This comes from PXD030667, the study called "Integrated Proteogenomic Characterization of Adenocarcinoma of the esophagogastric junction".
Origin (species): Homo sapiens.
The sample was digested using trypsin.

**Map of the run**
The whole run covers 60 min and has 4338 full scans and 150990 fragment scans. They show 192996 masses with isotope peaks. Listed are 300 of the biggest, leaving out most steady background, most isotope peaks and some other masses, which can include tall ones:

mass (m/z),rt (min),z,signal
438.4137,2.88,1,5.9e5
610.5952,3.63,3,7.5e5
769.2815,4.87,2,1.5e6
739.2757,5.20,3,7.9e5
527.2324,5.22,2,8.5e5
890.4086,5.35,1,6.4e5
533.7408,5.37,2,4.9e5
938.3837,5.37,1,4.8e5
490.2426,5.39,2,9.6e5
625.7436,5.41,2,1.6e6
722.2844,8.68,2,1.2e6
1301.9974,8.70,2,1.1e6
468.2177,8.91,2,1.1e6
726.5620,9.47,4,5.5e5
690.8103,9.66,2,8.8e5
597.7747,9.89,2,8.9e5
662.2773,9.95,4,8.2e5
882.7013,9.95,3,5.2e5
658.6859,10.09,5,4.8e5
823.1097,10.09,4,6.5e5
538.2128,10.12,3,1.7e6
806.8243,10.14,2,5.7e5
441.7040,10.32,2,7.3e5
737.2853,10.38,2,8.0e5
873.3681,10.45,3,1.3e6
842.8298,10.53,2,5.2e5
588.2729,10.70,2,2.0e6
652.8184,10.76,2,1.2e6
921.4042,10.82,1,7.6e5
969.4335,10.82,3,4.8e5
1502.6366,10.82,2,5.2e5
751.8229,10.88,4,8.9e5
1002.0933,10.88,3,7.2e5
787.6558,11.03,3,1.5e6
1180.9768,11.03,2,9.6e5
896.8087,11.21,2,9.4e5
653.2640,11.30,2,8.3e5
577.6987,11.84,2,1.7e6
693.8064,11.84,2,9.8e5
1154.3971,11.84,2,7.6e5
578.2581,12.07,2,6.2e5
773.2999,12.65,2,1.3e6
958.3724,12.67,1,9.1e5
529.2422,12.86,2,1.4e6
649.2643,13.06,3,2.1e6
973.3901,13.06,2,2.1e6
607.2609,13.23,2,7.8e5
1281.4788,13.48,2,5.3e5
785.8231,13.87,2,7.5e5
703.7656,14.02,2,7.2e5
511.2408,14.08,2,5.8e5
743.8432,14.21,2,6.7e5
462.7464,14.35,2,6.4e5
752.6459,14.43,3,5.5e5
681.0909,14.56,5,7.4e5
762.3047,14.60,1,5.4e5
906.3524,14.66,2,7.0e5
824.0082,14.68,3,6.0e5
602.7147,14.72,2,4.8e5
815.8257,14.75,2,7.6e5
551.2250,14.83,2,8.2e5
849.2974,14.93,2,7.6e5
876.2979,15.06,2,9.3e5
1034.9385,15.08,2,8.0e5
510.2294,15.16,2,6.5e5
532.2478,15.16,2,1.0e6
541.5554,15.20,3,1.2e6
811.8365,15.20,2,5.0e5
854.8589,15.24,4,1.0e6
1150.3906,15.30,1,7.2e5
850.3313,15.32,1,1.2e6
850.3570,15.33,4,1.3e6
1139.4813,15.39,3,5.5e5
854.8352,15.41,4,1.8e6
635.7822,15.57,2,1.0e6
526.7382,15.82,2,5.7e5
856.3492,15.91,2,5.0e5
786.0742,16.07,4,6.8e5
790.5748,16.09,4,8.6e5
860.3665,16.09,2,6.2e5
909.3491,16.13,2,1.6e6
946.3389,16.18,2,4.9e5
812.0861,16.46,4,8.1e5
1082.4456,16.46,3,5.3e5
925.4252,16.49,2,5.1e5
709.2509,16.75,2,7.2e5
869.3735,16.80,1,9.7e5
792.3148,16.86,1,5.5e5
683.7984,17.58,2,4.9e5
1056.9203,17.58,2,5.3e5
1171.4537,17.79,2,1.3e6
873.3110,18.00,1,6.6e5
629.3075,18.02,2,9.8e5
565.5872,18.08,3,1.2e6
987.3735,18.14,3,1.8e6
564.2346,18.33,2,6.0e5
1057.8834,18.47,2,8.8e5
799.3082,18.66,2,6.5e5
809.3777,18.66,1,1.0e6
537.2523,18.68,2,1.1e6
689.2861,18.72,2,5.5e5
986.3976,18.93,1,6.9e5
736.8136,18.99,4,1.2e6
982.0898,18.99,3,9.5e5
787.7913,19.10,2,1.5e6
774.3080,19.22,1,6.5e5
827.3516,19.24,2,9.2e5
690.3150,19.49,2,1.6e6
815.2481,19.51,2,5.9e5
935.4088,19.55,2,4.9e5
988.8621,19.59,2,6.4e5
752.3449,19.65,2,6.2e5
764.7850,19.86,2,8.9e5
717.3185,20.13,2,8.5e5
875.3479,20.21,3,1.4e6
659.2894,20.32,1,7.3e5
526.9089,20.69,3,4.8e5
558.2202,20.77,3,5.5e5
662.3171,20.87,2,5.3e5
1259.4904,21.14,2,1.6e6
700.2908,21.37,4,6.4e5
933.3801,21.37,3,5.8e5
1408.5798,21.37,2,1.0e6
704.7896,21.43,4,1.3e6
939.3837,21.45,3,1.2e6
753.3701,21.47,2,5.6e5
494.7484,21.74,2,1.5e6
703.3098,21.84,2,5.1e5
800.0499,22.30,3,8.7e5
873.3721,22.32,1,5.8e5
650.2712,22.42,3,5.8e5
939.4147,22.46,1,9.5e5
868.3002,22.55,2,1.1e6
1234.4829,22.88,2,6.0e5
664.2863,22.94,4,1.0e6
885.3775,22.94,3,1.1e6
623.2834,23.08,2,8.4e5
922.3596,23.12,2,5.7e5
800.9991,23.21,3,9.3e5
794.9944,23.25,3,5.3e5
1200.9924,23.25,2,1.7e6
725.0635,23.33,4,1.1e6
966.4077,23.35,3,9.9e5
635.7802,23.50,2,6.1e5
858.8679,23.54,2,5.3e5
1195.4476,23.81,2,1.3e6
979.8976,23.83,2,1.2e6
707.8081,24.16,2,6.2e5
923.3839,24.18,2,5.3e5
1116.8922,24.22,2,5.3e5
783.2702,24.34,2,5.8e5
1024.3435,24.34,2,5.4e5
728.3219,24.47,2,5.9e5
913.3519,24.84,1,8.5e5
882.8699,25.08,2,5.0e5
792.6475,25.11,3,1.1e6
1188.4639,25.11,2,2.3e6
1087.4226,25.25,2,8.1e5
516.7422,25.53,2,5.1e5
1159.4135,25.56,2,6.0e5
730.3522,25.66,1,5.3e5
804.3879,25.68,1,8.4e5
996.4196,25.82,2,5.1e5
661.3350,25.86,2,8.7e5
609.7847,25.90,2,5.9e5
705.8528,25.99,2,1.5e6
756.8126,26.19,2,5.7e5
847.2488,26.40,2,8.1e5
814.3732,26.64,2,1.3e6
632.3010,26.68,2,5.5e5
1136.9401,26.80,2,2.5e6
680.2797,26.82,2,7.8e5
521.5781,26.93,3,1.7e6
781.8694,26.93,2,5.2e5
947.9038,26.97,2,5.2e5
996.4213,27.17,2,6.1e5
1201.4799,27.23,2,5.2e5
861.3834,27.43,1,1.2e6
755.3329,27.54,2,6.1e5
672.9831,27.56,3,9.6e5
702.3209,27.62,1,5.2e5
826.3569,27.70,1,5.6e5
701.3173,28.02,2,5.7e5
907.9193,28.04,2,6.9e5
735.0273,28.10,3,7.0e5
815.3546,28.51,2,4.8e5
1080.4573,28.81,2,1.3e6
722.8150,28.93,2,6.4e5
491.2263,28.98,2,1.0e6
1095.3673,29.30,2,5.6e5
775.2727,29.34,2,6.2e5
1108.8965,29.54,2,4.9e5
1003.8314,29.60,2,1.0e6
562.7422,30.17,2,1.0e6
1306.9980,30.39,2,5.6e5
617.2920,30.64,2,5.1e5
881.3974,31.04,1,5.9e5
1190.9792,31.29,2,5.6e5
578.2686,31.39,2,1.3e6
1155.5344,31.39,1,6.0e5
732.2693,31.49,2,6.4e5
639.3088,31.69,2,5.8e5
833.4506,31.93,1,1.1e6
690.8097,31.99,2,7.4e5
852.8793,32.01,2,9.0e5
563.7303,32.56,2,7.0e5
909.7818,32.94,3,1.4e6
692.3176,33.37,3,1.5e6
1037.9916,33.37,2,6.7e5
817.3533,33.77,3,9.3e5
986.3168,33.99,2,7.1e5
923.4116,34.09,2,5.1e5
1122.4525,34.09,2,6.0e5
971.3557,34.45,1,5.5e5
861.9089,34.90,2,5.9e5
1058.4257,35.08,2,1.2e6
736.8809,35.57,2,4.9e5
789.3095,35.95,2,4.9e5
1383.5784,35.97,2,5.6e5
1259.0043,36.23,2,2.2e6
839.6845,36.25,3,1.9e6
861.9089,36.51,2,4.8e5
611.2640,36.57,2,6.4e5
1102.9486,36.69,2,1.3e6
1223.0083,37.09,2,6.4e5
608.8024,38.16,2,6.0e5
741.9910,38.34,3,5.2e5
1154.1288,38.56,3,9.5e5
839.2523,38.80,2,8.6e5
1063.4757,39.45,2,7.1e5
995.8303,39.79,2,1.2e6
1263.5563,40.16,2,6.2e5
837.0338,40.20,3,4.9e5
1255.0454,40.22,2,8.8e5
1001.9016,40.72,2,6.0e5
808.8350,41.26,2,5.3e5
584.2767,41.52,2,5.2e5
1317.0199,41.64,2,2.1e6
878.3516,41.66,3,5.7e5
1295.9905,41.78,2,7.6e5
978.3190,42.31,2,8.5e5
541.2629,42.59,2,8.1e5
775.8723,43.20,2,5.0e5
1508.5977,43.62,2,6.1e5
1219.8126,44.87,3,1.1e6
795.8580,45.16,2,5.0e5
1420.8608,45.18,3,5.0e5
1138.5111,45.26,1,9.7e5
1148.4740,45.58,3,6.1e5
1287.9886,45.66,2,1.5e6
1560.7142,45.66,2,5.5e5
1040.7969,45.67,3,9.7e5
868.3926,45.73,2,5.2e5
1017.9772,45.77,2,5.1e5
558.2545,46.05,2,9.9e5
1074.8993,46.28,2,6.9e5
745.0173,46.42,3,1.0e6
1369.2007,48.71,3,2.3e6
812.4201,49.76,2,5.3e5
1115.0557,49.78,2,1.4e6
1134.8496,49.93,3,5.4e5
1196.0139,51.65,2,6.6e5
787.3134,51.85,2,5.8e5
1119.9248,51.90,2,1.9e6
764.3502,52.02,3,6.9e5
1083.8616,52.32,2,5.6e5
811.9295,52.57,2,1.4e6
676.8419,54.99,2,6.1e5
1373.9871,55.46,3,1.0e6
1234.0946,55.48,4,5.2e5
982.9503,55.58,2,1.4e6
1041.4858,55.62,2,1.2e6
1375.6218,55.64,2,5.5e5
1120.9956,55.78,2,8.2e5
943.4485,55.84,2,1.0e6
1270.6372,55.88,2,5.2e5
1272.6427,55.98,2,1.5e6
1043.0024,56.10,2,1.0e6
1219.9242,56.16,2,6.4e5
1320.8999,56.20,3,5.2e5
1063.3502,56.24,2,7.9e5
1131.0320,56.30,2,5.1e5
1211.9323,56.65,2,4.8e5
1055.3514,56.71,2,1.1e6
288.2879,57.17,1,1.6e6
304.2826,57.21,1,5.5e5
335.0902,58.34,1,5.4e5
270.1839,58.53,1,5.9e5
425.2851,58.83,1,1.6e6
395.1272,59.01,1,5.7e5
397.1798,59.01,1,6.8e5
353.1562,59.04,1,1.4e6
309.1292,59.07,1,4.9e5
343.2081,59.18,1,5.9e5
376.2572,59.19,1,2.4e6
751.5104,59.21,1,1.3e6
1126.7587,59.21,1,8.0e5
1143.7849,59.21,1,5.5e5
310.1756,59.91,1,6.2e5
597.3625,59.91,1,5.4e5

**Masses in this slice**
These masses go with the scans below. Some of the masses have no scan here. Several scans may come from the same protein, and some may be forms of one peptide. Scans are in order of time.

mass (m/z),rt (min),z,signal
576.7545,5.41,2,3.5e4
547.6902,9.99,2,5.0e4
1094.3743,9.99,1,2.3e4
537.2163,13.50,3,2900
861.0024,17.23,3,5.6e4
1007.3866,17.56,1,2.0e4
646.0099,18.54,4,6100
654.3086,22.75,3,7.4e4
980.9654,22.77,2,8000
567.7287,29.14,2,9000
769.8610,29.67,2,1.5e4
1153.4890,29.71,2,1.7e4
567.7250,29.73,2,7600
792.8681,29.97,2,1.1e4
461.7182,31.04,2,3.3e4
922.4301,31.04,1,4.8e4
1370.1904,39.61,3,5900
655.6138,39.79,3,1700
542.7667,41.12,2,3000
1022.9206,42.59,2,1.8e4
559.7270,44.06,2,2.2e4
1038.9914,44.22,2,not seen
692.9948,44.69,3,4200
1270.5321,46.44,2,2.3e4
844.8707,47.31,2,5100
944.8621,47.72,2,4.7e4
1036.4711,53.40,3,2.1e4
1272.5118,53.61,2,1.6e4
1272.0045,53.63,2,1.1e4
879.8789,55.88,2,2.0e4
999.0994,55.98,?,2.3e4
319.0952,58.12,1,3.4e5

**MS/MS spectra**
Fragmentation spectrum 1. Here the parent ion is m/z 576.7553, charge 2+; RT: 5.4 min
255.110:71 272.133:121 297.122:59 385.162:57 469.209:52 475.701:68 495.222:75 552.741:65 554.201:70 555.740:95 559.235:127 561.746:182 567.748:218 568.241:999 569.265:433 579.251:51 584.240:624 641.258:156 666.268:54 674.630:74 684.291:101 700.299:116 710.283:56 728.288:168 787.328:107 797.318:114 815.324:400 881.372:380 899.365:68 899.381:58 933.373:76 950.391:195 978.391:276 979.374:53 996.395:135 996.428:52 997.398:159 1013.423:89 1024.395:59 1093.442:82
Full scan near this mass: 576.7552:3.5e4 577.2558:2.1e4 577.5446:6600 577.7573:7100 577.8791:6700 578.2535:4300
Annotation: y5 at 569.265 | y6 +D at 684.291 | y8 +S(-h2o)Q at 881.372 | y9 +D at 996.395 | b2 +RD at 272.133 | b4 +S(-h2o)Q at 469.209 | b5 +D at 584.240 | b6 +G at 641.258 | b7 +S at 728.288 | b8 +S at 815.324 | b9 +Y at 978.391 | y4-NH3 at 495.222 | y6-H2O at 666.268 | y9-NH3 at 979.374 | b2-NH3 at 255.110 | b7-H2O at 710.283 | b8-H2O at 797.318 | a7 at 700.299 | a8 at 787.328 | a9 at 950.391 | p-H2O++ at 567.748 | p-NH3++ at 568.241 | y9 iso1 at 997.398
Sequence: RDS(-h2o)QDGSSYR
Probability correct: 85%
Other possibilities: other - 15%

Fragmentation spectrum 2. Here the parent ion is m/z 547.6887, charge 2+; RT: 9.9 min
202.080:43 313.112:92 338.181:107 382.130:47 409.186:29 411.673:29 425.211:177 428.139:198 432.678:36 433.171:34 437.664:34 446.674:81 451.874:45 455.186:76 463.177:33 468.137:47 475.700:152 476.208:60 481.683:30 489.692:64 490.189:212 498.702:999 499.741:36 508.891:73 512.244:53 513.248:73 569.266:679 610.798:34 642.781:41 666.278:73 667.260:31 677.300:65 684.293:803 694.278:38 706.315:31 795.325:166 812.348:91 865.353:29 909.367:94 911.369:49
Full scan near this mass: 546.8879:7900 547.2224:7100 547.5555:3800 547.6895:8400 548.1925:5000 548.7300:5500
Annotation: y2 +YR at 338.181 | y3 +S at 425.211 | y4 +S at 512.244 | y5 +G at 569.266 | y6 +D at 684.293 | y7 +Q at 812.348 | y6-H2O at 666.278 | y6-NH3 at 667.260 | y7-NH3 at 795.325 | b3-H3PO4 at 313.112 | b4-H3PO4 at 428.139 | p-H3PO4++ at 498.702
Sequence: DS(ph)QDGSSYR
Probability correct: 99%
Other possibilities: none in contention

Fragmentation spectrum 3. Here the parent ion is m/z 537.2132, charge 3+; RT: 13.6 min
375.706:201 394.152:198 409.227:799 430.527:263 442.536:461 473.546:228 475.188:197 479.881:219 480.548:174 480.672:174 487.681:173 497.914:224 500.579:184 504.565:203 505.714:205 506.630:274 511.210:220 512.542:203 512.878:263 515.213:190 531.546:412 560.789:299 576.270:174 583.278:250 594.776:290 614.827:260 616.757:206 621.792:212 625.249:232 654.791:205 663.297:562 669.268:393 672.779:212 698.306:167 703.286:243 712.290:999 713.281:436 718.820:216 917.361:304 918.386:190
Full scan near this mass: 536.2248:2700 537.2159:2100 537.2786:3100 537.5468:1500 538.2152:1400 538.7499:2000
Annotation: y3 +PHR at 409.227 | y9++ at 625.249 | y11++ +SS at 712.290 | y9-H3PO4++ at 576.270 | y9-NH3++ at 616.757 | y11-H3PO4++ at 663.297 | y11-H2O++ at 703.286 | b12-H3PO4++ at 669.268 | p-H3PO4+++ at 504.565 | p-NH3+++ at 531.546
Sequence: GESSC(cam)DRLT(ph)DPHR
Probability correct: 45%
Other possibilities: GESS(ph)C(cam)DRLTDPHR - 25%; GES(ph)SC(cam)DRLTDPHR - 20%
Too few site-determining ions to place the modification firmly.

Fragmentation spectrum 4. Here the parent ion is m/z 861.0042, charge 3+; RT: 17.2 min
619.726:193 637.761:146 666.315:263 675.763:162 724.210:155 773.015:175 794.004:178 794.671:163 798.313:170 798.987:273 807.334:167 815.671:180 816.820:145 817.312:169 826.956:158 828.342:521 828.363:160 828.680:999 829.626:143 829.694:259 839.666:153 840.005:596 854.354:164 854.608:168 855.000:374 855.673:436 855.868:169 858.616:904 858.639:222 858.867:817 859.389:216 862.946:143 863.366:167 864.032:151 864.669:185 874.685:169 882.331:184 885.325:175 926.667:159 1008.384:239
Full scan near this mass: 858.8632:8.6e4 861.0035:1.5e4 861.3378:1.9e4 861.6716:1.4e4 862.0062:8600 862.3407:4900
Annotation: p-H3PO4+++ at 828.342 | p-H2O+++ at 855.000 | p-H3PO4+++ iso1 at 828.680
Sequence: MGPSGGEGM(ox)EPERRDSQDGS(ph)SYR
Probability correct: 20%
Other possibilities: M(ox)GPSGGEGMEPERRDS(ph)QDGSSYR - 15%; MGPSGGEGM(ox)EPERRDSQDGSS(ph)YR - 10%; MGPSGGEGM(ox)EPERRDS(ph)QDGSSYR - 10%; other - 45%
Too few site-determining ions to place the modification firmly.

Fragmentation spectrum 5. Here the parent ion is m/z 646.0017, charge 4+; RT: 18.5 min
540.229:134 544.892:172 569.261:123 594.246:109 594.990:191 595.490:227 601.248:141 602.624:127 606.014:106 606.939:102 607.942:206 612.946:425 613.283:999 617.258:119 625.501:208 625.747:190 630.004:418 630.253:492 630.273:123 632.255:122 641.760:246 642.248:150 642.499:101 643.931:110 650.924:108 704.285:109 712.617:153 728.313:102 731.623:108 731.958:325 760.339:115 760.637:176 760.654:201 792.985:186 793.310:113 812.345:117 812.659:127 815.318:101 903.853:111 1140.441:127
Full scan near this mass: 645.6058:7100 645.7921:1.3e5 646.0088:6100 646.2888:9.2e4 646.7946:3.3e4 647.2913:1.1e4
Annotation: y5 at 569.261 | y7 +QD at 812.345 | y10++ +RDS(ph) at 625.747 | y13+++ +PER at 544.892 | y18+++ at 712.617 | y19+++ +G at 731.623 | y20++ +S at 1140.441 | y20+++ at 760.637 | y21+++ +P at 792.985 | y21++++ at 594.990 | b15-NH3++ at 793.310 | p-CH4SO++++ at 630.004 | p-NH3++++ at 641.760 | p-CH4SO++++ iso1 at 630.253
Sequence: M(ox)GPSGGEGMEPERRDS(ph)QDGSSYR
Probability correct: 35%
Other possibilities: M(ox)GPS(ph)GGEGMEPERRDSQDGSSYR - 30%; MGPSGGEGM(ox)EPERRDS(ph)QDGSSYR - 20%; other - 15%
Too few site-determining ions to place the modification firmly.

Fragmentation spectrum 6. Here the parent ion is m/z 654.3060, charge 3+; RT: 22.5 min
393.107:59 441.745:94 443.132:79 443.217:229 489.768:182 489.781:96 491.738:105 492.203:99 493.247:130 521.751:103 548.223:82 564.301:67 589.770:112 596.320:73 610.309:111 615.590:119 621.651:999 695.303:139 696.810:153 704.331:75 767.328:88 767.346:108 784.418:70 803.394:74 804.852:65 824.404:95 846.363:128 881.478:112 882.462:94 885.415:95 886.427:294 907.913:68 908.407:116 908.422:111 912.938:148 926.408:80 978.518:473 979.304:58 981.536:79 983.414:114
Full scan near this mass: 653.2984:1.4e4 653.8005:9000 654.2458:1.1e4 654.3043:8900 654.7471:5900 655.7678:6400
Annotation: y8 at 784.418 | y9 +P at 881.478 | y10 +P at 978.518 | y10++ at 489.768 | b9 at 983.414 | b9++ at 492.203 | b13++ at 695.303 | b15++ +SG at 767.328 | b18++ +PLA at 907.913 | b9-H3PO4 at 885.415 | b9-H3PO4++ at 443.217 | b10-H3PO4++ at 491.738 | p-H3PO4+++ at 621.651 | b18++ iso1 at 908.407 | b18++ iso1 at 908.422
Sequence: HERPAGPGT(ph)PPPDSGPLAK
Probability correct: 90%
Other possibilities: none in contention

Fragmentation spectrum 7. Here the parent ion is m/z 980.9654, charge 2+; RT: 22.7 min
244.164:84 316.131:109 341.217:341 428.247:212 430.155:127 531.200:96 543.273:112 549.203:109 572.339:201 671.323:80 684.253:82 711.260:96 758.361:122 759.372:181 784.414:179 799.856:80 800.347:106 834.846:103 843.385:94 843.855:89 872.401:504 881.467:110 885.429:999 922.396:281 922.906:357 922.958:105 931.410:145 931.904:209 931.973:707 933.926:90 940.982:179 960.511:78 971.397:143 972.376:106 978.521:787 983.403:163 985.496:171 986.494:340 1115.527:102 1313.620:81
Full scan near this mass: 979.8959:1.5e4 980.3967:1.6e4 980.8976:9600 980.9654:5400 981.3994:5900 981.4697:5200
The same neutral mass as scan 6, in a different charge state and at about the same time. The peaks in common include that scan's b9, y8, y9 and y10.
Annotation: y6 at 572.339 | y8 +PD at 784.414 | y9 +P at 881.467 | y10 +P at 978.521 | y13 +PGT(ph) at 1313.620 | b9 at 983.403 | b17++ at 872.401 | y10-H2O at 960.511 | b9-H3PO4 at 885.429 | p-H3PO4++ at 931.973
Sequence: HERPAGPGT(ph)PPPDSGPLAK
Probability correct: 90%
Other possibilities: none in contention

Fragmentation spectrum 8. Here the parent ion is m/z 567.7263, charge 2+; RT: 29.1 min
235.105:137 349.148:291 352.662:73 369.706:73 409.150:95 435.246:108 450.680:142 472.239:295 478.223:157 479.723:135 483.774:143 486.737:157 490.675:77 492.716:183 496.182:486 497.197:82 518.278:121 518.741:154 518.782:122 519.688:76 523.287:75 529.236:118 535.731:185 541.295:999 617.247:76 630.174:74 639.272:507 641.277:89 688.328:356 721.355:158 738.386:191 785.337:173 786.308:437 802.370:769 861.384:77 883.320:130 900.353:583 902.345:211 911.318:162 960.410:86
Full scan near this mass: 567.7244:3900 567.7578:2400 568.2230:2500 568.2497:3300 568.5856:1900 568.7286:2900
Annotation: y5 at 639.272 | y6 +M(ox) at 786.308 | y7 +N at 900.353 | y7++ at 450.680 | b2 +SF at 235.105 | b3 +N at 349.148 | b4 +M(ox) at 496.182 | y5-H3PO4 at 541.295 | y6-H3PO4 at 688.328 | y7-H3PO4 at 802.370 | y7-NH3 at 883.320 | b5-CH4SO at 529.236 | p-H3PO4++ at 518.741 | p-CH4SO++ at 535.731 | internal FNM(ox) at 409.150
Sequence: SFNM(ox)PS(ph)LDK
Probability correct: 90%
Other possibilities: none in contention

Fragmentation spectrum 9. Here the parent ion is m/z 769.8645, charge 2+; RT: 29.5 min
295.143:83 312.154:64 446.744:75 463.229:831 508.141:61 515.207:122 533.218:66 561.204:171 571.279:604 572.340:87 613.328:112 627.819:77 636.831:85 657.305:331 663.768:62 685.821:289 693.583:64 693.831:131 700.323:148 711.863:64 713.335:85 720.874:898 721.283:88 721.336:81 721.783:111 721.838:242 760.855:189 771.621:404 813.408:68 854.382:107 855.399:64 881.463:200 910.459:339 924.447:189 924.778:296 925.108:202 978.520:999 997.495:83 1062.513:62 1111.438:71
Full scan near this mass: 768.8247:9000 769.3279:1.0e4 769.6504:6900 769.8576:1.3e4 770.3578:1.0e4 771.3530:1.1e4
Against scan 7, this peptide measures about 422.20 Da lighter. Recurring here: that scan's y6, y9 and y10. Moved by the same mass: that scan's b9 to 561.204 (b6 here).
Annotation: y6 at 572.340 | y9 +PPD at 881.463 | y10 +P at 978.520 | y13++ +PGT(ph) at 657.305 | y14++ +G at 685.821 | y15++ +A at 721.336 | b6 at 561.204 | b12 at 1111.438 | y14-H3PO4++ at 636.831 | b6-H3PO4 at 463.229 | p-H3PO4++ at 720.874 | p-H2O++ at 760.855
Sequence: PAGPGT(ph)PPPDSGPLAK
Probability correct: 90%
Other possibilities: none in contention

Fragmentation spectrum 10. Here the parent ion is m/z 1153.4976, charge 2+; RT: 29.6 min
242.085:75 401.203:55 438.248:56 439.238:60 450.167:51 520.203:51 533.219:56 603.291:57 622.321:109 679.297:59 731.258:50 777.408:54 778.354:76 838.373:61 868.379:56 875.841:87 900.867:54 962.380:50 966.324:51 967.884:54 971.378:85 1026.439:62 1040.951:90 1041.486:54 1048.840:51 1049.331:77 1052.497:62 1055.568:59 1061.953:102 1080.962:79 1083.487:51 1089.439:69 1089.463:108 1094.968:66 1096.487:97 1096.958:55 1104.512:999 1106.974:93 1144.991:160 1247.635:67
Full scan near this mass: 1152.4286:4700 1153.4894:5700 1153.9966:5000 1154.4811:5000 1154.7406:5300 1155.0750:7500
Annotation: y6 at 778.354 | b4 at 438.248 | b6 +PS at 622.321 | y8-H3PO4 at 962.380 | p-H3PO4++ at 1104.512 | p-NH3++ at 1144.991
Sequence: SPPRPSPGGLHYS(ph)DEDIC(cam)NK
Probability correct: 40%
Other possibilities: S(ph)PPRPSPGGLHYSDEDIC(cam)NK - 10%; SPPRPS(ph)PGGLHYSDEDIC(cam)NK - 5%; other - 45%
Too few site-determining ions to place the modification firmly.

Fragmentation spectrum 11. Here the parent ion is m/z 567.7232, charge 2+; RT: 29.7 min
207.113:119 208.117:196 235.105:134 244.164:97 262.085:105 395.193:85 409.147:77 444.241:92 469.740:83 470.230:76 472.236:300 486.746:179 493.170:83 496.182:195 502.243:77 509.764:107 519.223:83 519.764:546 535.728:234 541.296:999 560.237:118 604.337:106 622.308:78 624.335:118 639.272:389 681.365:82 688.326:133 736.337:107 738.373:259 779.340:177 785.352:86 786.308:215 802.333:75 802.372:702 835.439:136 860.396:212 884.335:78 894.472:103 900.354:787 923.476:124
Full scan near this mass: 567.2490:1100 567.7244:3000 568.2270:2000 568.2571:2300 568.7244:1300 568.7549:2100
Same precursor as scan 8. The peaks in common include scan 8's b2, b4, y5, y6 and y7.
Annotation: y5 at 639.272 | y6 +M(ox) at 786.308 | y7 +N at 900.354 | b2 +SF at 235.105 | b4 +NM(ox) at 496.182 | y4-H3PO4 at 444.241 | y5-H3PO4 at 541.296 | y6-H3PO4 at 688.326 | y7-H3PO4 at 802.372 | a2 at 207.113 | p-CH4SO++ at 535.728 | internal NM(ox) at 262.085 | internal PS(ph)LD at 493.170
Sequence: SFNM(ox)PS(ph)LDK
Probability correct: 99%
Other possibilities: none in contention

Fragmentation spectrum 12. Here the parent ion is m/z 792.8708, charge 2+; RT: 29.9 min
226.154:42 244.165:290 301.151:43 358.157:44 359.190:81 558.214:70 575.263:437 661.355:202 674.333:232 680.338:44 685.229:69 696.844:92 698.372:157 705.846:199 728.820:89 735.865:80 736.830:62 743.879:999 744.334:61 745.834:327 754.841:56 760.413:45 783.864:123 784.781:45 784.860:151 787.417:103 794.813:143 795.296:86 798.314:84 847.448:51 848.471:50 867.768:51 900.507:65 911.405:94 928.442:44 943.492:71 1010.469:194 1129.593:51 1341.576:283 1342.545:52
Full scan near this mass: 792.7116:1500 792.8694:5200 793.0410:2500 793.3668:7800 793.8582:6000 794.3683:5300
Annotation: y2 +PK at 244.165 | y3 +D at 359.190 | y5 +SE at 575.263 | y6 +V at 674.333 | y7 +L at 787.417 | y8 +L at 900.507 | y10 +TQ at 1129.593 | y12++ +C(cam)S(ph) at 728.820 | b5 at 685.229 | b6 +L at 798.314 | b7 +L at 911.405 | b8 +V at 1010.469 | b11 +SED at 1341.576 | y2-H2O at 226.154 | b3-H3PO4 at 358.157 | p-H3PO4++ at 743.879 | p-H2O++ at 783.864
Sequence: KC(cam)S(ph)TQLLVSEDPK
Probability correct: 95%
Other possibilities: none in contention

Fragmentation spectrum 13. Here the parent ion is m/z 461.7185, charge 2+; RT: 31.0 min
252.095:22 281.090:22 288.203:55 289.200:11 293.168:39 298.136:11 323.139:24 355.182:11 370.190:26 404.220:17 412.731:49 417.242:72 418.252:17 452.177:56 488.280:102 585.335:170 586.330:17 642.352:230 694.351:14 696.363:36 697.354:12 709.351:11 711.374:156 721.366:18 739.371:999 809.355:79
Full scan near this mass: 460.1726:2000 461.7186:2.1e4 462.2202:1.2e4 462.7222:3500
Annotation: y2 +LR at 288.203 | y3 +E at 417.242 | y4 +A at 488.280 | y5 +P at 585.335 | y5++ at 293.168 | y6 +G at 642.352 | y7 +S(ph) at 809.355 | b2 +LS(ph) at 281.090 | y7-H3PO4 at 711.374 | p-H3PO4++ at 412.731
Sequence: LS(ph)GPAELR
Probability correct: 99%
Other possibilities: none in contention

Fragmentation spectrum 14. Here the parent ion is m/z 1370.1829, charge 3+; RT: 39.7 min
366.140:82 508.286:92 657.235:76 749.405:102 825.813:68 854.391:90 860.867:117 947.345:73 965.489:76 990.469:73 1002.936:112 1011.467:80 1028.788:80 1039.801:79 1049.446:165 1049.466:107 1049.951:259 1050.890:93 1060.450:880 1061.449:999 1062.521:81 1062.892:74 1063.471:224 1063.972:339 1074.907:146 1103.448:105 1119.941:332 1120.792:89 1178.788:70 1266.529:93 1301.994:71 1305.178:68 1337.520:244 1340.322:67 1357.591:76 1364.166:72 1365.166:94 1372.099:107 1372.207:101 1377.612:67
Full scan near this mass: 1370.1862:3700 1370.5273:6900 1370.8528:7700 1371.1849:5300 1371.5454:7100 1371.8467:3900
Annotation: no ion series assigned
Sequence: no peptide assigned

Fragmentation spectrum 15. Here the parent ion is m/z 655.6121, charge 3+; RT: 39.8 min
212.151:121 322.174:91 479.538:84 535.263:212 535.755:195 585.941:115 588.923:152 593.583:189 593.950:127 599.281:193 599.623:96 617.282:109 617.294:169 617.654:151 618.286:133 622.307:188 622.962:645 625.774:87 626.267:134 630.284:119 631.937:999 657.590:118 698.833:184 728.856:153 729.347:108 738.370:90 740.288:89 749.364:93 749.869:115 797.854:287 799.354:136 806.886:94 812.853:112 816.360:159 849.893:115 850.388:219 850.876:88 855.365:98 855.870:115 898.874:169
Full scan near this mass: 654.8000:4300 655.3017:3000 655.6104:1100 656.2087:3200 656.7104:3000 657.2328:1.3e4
Annotation: y8++ at 535.263 | y13++ at 797.854 | y14++ +D at 855.365 | y15++ +S at 898.874 | b8 at 729.347 | y15-H3PO4++ at 849.893 | p-H3PO4+++ at 622.962 | y15-H3PO4++ iso1 at 850.388 | y14++ iso1 at 855.870
Sequence: APSDTGSLS(ph)PPWDQDRR
Probability correct: 75%
Other possibilities: APSDTGS(ph)LSPPWDQDRR - 10%; other - 15%
Too few site-determining ions to place the modification firmly.

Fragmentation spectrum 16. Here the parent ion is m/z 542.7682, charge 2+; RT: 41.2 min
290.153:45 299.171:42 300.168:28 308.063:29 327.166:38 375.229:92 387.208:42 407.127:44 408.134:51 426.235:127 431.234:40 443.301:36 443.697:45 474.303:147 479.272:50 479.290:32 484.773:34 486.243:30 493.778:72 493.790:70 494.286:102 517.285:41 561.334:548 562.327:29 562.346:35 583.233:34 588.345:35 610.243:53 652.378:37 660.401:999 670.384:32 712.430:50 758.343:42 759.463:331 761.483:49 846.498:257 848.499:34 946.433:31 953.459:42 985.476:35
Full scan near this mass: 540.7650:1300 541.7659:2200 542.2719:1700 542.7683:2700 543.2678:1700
Annotation: y3 +ISR at 375.229 | y4 +V at 474.303 | y5 +S at 561.334 | y6 +V at 660.401 | y7 +V at 759.463 | y8 +S at 846.498 | b3-H2O at 308.063 | b4-H3PO4 at 327.166 | b4-H2O at 407.127 | b5-H3PO4 at 426.235 | p-H3PO4++ at 493.790
Sequence: S(ph)ASVVSVISR
Probability correct: 99%
Other possibilities: none in contention

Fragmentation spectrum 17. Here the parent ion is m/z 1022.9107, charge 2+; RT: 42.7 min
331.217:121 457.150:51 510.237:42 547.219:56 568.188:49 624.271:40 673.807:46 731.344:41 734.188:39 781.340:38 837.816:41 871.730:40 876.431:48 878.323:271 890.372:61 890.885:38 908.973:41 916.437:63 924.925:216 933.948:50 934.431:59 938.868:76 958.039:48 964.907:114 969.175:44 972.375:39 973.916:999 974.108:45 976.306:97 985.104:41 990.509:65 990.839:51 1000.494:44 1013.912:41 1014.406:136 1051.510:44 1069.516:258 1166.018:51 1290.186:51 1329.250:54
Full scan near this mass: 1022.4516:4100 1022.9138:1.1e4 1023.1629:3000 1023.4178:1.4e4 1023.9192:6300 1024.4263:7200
Annotation: y2 +RR at 331.217 | y8 at 1069.516 | y15++ at 938.868 | b9 at 976.306 | y8-H2O at 1051.510 | b9-H3PO4 at 878.323 | p-H3PO4++ at 973.916 | p-H2O++ at 1013.912 | p-NH3++ at 1014.406
Sequence: APS(ph)DTGSLS(ph)PPWDQDRR
Probability correct: 35%
Other possibilities: APSDTGS(ph)LS(ph)PPWDQDRR - 10%; APSDT(ph)GSLS(ph)PPWDQDRR - 5%; other - 50%
Too few site-determining ions to place the modification firmly.

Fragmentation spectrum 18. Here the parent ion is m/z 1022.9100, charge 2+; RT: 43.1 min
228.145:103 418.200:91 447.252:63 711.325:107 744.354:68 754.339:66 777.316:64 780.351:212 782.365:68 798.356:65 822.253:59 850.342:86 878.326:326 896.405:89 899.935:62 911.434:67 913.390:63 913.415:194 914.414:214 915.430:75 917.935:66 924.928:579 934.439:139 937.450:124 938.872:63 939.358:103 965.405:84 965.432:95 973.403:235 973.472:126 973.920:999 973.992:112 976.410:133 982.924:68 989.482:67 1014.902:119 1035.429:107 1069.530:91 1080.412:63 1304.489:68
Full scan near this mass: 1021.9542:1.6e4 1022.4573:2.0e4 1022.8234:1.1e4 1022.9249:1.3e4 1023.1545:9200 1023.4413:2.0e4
Annotation: y8 at 1069.530 | y15++ at 938.872 | b8-H3PO4 at 711.325 | b9-H3PO4 at 878.326 | p-H3PO4++ at 973.920 | internal PWDQDR at 798.356
Sequence: APS(ph)DTGSLS(ph)PPWDQDRR
Probability correct: 30%
Other possibilities: APSDTGS(ph)LS(ph)PPWDQDRR - 15%; APSDT(ph)GSLS(ph)PPWDQDRR - 10%; other - 45%
Too few site-determining ions to place the modification firmly.

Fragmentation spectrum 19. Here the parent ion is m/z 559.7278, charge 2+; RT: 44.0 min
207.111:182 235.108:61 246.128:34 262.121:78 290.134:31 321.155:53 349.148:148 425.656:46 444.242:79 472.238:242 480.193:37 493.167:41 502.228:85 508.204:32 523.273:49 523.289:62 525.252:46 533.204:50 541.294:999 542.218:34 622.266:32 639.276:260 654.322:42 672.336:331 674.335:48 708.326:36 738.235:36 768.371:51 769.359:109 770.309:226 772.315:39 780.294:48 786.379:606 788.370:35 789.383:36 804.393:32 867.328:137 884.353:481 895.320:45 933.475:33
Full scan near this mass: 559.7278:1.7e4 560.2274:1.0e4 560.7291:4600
Against scan 11, the neutral mass is about 15.99 Da lighter. Shared peaks include scan 11's b2 and y5. Shifted by that mass: that scan's b4 to 480.193, y6 to 770.309, y7 to 884.353.
Annotation: y4 at 542.218 | y5 +P at 639.276 | y6 +M at 770.309 | y7 +N at 884.353 | b2 +SF at 235.108 | b3 +N at 349.148 | b4 +M at 480.193 | y4-H3PO4 at 444.242 | y5-H3PO4 at 541.294 | y6-H3PO4 at 672.336 | y7-H3PO4 at 786.379 | y7-NH3 at 867.328 | a2 at 207.111 | a3 at 321.155 | internal PS(ph)LD at 493.167
Sequence: SFNMPS(ph)LDK
Probability correct: 99%
Other possibilities: none in contention

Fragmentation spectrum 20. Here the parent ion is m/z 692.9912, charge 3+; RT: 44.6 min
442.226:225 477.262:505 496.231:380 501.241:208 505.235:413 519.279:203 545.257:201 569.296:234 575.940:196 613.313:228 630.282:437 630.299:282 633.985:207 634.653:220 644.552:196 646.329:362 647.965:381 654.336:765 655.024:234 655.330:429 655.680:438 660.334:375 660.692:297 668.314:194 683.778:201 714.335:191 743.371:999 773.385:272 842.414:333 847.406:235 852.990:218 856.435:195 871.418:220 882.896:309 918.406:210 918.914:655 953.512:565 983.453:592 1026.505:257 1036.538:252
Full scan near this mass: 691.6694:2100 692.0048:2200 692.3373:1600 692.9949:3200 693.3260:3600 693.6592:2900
Annotation: y3 +YYR at 501.241 | y4 +E at 630.282 | y5 +I at 743.371 | y7 +PL at 953.512 | y7++ at 477.262 | y13++ at 882.896 | y14++ +A at 918.406 | b5 at 613.313 | b7 +TQ at 842.414 | y8-H3PO4 at 1036.538 | y9-H3PO4++ at 569.296 | b9-H3PO4 at 1026.505 | p-H3PO4+++ at 660.334 | internal LIEY at 519.279
Sequence: LQAYHTQTT(ph)PLIEYYR
Probability correct: 80%
Other possibilities: LQAYHTQT(ph)TPLIEYYR - 20%
Too few site-determining ions to place the modification firmly.

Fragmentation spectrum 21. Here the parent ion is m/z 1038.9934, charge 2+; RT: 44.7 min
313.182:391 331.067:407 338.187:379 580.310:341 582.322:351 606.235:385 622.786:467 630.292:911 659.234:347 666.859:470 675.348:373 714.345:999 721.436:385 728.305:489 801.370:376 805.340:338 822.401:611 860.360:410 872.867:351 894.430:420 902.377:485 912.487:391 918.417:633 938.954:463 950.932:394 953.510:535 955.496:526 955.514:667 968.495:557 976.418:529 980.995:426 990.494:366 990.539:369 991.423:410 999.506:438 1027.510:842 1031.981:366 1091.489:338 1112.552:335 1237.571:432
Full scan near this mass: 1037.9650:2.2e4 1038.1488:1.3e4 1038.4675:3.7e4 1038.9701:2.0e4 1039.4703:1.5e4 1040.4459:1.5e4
Annotation: y2 +YR at 338.187 | y4 +EY at 630.292 | y7 +PLI at 953.510 | y12++ at 801.370 | y14++ +AY at 918.417 | b3 +LQA at 313.182 | b6 +YHT at 714.345
Sequence: LQAYHTQTT(ph)PLIEYYR
Probability correct: 55%
Other possibilities: LQAYHTQT(ph)TPLIEYYR - 20%; LQAYHT(ph)QTTPLIEYYR - 10%
Too few site-determining ions to place the modification firmly.

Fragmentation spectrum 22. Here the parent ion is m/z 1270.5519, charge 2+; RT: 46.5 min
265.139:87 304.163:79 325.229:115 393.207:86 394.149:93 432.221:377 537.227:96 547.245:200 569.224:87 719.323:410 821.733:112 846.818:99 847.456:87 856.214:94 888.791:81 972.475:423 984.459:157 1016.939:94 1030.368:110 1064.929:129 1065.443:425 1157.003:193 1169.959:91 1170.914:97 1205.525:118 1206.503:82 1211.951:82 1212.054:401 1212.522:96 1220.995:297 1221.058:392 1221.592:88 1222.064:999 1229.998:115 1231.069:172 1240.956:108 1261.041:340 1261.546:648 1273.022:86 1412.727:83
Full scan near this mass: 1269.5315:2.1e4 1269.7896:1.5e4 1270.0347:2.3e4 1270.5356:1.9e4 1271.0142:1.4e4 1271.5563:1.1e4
Annotation: no ion series assigned
Sequence: unknown

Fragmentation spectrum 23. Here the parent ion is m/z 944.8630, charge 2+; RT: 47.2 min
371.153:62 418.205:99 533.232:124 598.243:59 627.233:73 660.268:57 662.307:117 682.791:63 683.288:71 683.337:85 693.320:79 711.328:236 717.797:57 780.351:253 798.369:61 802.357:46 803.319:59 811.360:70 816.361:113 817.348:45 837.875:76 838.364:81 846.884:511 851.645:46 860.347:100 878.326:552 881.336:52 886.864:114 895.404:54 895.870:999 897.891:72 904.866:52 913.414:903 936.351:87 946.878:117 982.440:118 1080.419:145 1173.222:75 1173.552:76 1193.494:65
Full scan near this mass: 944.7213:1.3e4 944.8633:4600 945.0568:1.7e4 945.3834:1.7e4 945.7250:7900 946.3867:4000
Annotation: y3 +QDR at 418.205 | y4 +D at 533.232 | y6 +PW at 816.361 | y7 +P at 913.414 | y8 +S(ph) at 1080.419 | y9 +L at 1193.494 | b4 at 371.153 | y7-H2O at 895.404 | y8-H3PO4 at 982.440 | y11-H3PO4++ at 660.268 | y15-H3PO4++ at 860.347 | b7-H3PO4 at 598.243 | b8-H3PO4 at 711.328 | b9-H3PO4 at 878.326 | p-H3PO4++ at 895.870 | p-NH3++ at 936.351
Sequence: APSDTGS(ph)LS(ph)PPWDQDR
Probability correct: 55%
Other possibilities: APSDT(ph)GSLS(ph)PPWDQDR - 30%; APS(ph)DTGSLS(ph)PPWDQDR - 10%
Too few site-determining ions to place the modification firmly.

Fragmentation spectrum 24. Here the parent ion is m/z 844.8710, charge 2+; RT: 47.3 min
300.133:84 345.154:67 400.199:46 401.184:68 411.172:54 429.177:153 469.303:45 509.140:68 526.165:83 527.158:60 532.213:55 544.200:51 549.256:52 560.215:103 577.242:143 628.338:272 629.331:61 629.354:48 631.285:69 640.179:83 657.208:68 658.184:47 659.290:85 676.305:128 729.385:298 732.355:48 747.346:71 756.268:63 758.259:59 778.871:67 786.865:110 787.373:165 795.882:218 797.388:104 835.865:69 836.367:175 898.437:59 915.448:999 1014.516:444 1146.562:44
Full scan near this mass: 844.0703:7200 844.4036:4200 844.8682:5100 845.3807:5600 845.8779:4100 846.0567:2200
Annotation: y5 at 628.338 | y6 +T at 729.385 | y8 +AD at 915.448 | y9 +V at 1014.516 | y8-NH3 at 898.437 | b3-H3PO4 at 345.154 | b4-H2O at 526.165 | b4-NH3 at 527.158 | b5-H3PO4 at 577.242 | b5-H2O at 657.208 | b5-NH3 at 658.184 | b6-H3PO4 at 676.305 | b6-H2O at 756.268 | b7-H3PO4 at 747.346 | p-H3PO4++ at 795.882 | p-H2O++ at 835.865 | p-NH3++ at 836.367
Sequence: QS(ph)FTMVADTPENLR
Probability correct: 85%
Other possibilities: other - 15%

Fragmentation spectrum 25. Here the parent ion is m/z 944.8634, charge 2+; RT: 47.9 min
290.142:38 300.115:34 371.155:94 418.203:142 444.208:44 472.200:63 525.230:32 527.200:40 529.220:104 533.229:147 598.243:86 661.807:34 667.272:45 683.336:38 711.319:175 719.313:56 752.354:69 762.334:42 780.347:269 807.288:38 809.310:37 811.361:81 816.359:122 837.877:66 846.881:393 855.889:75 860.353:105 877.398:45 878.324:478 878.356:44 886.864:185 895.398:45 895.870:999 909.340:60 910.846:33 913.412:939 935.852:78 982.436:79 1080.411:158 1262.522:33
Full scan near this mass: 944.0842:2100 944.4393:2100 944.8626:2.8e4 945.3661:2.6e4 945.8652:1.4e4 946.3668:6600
Annotation: y2 +DR at 290.142 | y3 +Q at 418.203 | y4 +D at 533.229 | y5 +W at 719.313 | y6 +P at 816.359 | y7 +P at 913.412 | y8 +S(ph) at 1080.411 | y15++ at 909.340 | b4 at 371.155 | b5 +T at 472.200 | b6 +G at 529.220 | b8 +S(ph)L at 809.310 | y7-H2O at 895.398 | y8-H3PO4 at 982.436 | y10-H3PO4 at 1262.522 | y15-H3PO4++ at 860.353 | b7-H3PO4 at 598.243 | b9-H3PO4 at 878.324 | a5 at 444.208 | p-H3PO4++ at 895.870 | p-H2O++ at 935.852
Sequence: APSDTGS(ph)LS(ph)PPWDQDR
Probability correct: 95%
Other possibilities: none in contention

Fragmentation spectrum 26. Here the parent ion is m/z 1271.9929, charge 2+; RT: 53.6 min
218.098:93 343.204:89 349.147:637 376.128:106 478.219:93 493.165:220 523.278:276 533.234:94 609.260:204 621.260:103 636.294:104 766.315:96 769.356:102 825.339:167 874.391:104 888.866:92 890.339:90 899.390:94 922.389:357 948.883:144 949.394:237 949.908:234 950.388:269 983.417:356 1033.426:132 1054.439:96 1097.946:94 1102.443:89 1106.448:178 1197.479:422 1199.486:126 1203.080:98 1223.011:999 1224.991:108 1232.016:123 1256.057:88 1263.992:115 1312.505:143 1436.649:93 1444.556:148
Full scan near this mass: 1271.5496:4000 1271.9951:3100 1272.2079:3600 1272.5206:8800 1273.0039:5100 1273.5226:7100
Annotation: y4 at 478.219 | y5 +M at 609.260 | y7 +SE at 825.339 | y8 +P at 922.389 | y11 +GSM at 1197.479 | y12 +D at 1312.505 | y19++ at 1097.946 | b3 +SFN at 349.147 | y18-H3PO4++ at 983.417 | p-H3PO4++ at 1223.011 | internal PS(ph)LD at 493.165 | internal PS(ph)LDK at 621.260
Sequence: SFNMPS(ph)LDKMDGSMPSEMESSR
Probability correct: 90%
Other possibilities: none in contention

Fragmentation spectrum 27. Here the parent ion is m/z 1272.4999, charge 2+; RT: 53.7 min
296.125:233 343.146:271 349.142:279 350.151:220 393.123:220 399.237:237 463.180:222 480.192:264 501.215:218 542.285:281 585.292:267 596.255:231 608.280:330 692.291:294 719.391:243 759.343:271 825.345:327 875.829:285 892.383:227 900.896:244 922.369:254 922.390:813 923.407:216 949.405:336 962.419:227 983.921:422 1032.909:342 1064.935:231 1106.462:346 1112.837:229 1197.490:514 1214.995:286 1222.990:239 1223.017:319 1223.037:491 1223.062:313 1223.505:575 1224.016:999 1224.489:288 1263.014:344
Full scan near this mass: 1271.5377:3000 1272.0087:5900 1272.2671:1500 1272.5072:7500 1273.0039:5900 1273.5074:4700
Annotation: y7 at 825.345 | y8 +P at 922.390 | y11 +GSM at 1197.490 | b4 at 480.192 | b7-H3PO4 at 759.343 | p-H3PO4++ at 1223.017 | p-H2O++ at 1263.014 | internal NMP at 343.146
Sequence: SFNMPS(ph)LDKMDGSMPSEMESSR as its M+1 isotope
Probability correct: 45%
Other possibilities: S(ph)FNMPSLDKMDGSMPSEMESSR as its M+1 isotope - 15%; other - 40%
Too few site-determining ions to place the modification firmly.

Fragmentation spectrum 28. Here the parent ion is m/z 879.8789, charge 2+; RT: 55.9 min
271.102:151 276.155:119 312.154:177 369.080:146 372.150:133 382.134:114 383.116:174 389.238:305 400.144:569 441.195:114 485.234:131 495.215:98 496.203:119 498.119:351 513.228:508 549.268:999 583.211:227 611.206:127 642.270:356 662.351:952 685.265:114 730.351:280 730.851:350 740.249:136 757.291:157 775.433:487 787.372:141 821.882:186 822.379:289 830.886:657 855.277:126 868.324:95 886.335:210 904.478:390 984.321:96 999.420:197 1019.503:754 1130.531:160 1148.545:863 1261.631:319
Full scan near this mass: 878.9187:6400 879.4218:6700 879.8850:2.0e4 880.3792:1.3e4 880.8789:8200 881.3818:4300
Annotation: y2 +EK at 276.155 | y3 +L at 389.238 | y4 +C(cam) at 549.268 | y5 +L at 662.351 | y6 +I at 775.433 | y7 +E at 904.478 | y8 +D at 1019.503 | y9 +E at 1148.545 | y10 +L at 1261.631 | b3 +SNS(ph) at 369.080 | b4 +E at 498.119 | b5 +L at 611.206 | b6 +E at 740.249 | b7 +D at 855.277 | b8 +E at 984.321 | y9-H2O at 1130.531 | y12-H3PO4++ at 730.351 | y13-H3PO4++ at 787.372 | b3-H3PO4 at 271.102 | b4-H3PO4 at 400.144 | b5-H3PO4 at 513.228 | b6-H3PO4 at 642.270 | b7-H3PO4 at 757.291 | b8-H3PO4 at 886.335 | b9-H3PO4 at 999.420 | a5 at 583.211 | p-H3PO4++ at 830.886 | y12-H3PO4++ iso1 at 730.851
Sequence: SNS(ph)ELEDEILC(cam)LEK
Probability correct: 95%
Other possibilities: none in contention

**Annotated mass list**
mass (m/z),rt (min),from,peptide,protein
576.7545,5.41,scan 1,RDS(-h2o)QDGSSYR,LASP1
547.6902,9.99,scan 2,DS(ph)QDGSSYR,LASP1
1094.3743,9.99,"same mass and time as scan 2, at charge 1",DS(ph)QDGSSYR,LASP1
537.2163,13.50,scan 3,GESSC(cam)DRLT(ph)DPHR (site uncertain),MIA2 (or a close relative)
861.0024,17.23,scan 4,MGPSGGEGM(ox)EPERRDSQDGS(ph)SYR (only a guess),"LASP1, if the peptide is right"
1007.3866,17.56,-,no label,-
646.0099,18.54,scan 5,M(ox)GPSGGEGMEPERRDS(ph)QDGSSYR (site uncertain),LASP1
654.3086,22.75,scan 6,HERPAGPGT(ph)PPPDSGPLAK,EIF2AK4
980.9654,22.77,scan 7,HERPAGPGT(ph)PPPDSGPLAK,EIF2AK4
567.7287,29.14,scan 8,SFNM(ox)PS(ph)LDK,MIA2 (or a close relative)
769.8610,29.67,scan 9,PAGPGT(ph)PPPDSGPLAK,EIF2AK4
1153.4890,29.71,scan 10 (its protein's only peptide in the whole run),SPPRPSPGGLHYS(ph)DEDIC(cam)NK (only a guess),"SDK1, if the peptide is right (rests on one peptide)"
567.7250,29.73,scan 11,SFNM(ox)PS(ph)LDK,MIA2 (or a close relative)
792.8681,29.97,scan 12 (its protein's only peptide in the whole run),KC(cam)S(ph)TQLLVSEDPK,CNST (rests on one peptide)
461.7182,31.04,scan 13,LS(ph)GPAELR,MIA2 (or a close relative)
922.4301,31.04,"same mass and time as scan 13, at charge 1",LS(ph)GPAELR,MIA2 (or a close relative)
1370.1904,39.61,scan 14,no label,-
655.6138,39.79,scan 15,APSDTGSLS(ph)PPWDQDRR (site uncertain),MIA2
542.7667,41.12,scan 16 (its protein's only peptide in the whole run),S(ph)ASVVSVISR,DAD1 (rests on one peptide)
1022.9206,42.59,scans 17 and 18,APS(ph)DTGSLS(ph)PPWDQDRR (only a guess),"MIA2, if the peptide is right"
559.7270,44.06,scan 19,SFNMPS(ph)LDK,MIA2 (or a close relative)
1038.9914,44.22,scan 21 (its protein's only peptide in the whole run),LQAYHTQTT(ph)PLIEYYR (site uncertain),AK2 (rests on one peptide)
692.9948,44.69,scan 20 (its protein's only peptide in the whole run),LQAYHTQTT(ph)PLIEYYR (site uncertain),AK2 (rests on one peptide)
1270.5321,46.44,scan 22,no label,-
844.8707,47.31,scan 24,QS(ph)FTMVADTPENLR,LASP1
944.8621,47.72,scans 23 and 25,APSDTGS(ph)LS(ph)PPWDQDR,MIA2
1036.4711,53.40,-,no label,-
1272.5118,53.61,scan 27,SFNMPS(ph)LDKMDGSMPSEMESSR as its M+1 isotope (only a guess),"MIA2 (or a close relative), if the peptide is right"
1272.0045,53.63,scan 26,SFNMPS(ph)LDKMDGSMPSEMESSR,MIA2 (or a close relative)
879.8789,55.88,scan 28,SNS(ph)ELEDEILC(cam)LEK,MIA2 (or a close relative)
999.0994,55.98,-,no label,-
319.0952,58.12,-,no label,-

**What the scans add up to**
- Scans 1, 2, 5 and 24: 4 peptides of LIM and SH3 domain protein 1 (LASP1, Q14847). These scans cover residues 60-73 and 131-153 of its 261 residues. Scan 4 may belong here too.
- Scans 3, 8, 11, 13, 15, 19, 23, 25, 26 and 28: 7 peptides of Melanoma inhibitory activity protein 2 (MIA2, Q96PC5). These scans cover residues 745-758, 1183-1212 and 1242-1271 of its 1412 residues. 5 of the peptides could also come from a close relative. Scans 17, 18 and 27 may belong here too.
- Scans 6, 7 and 9: 2 peptides of eIF-2-alpha kinase GCN2 (EIF2AK4, Q9P2K8). These scans cover residues 659-677 of its 1649 residues.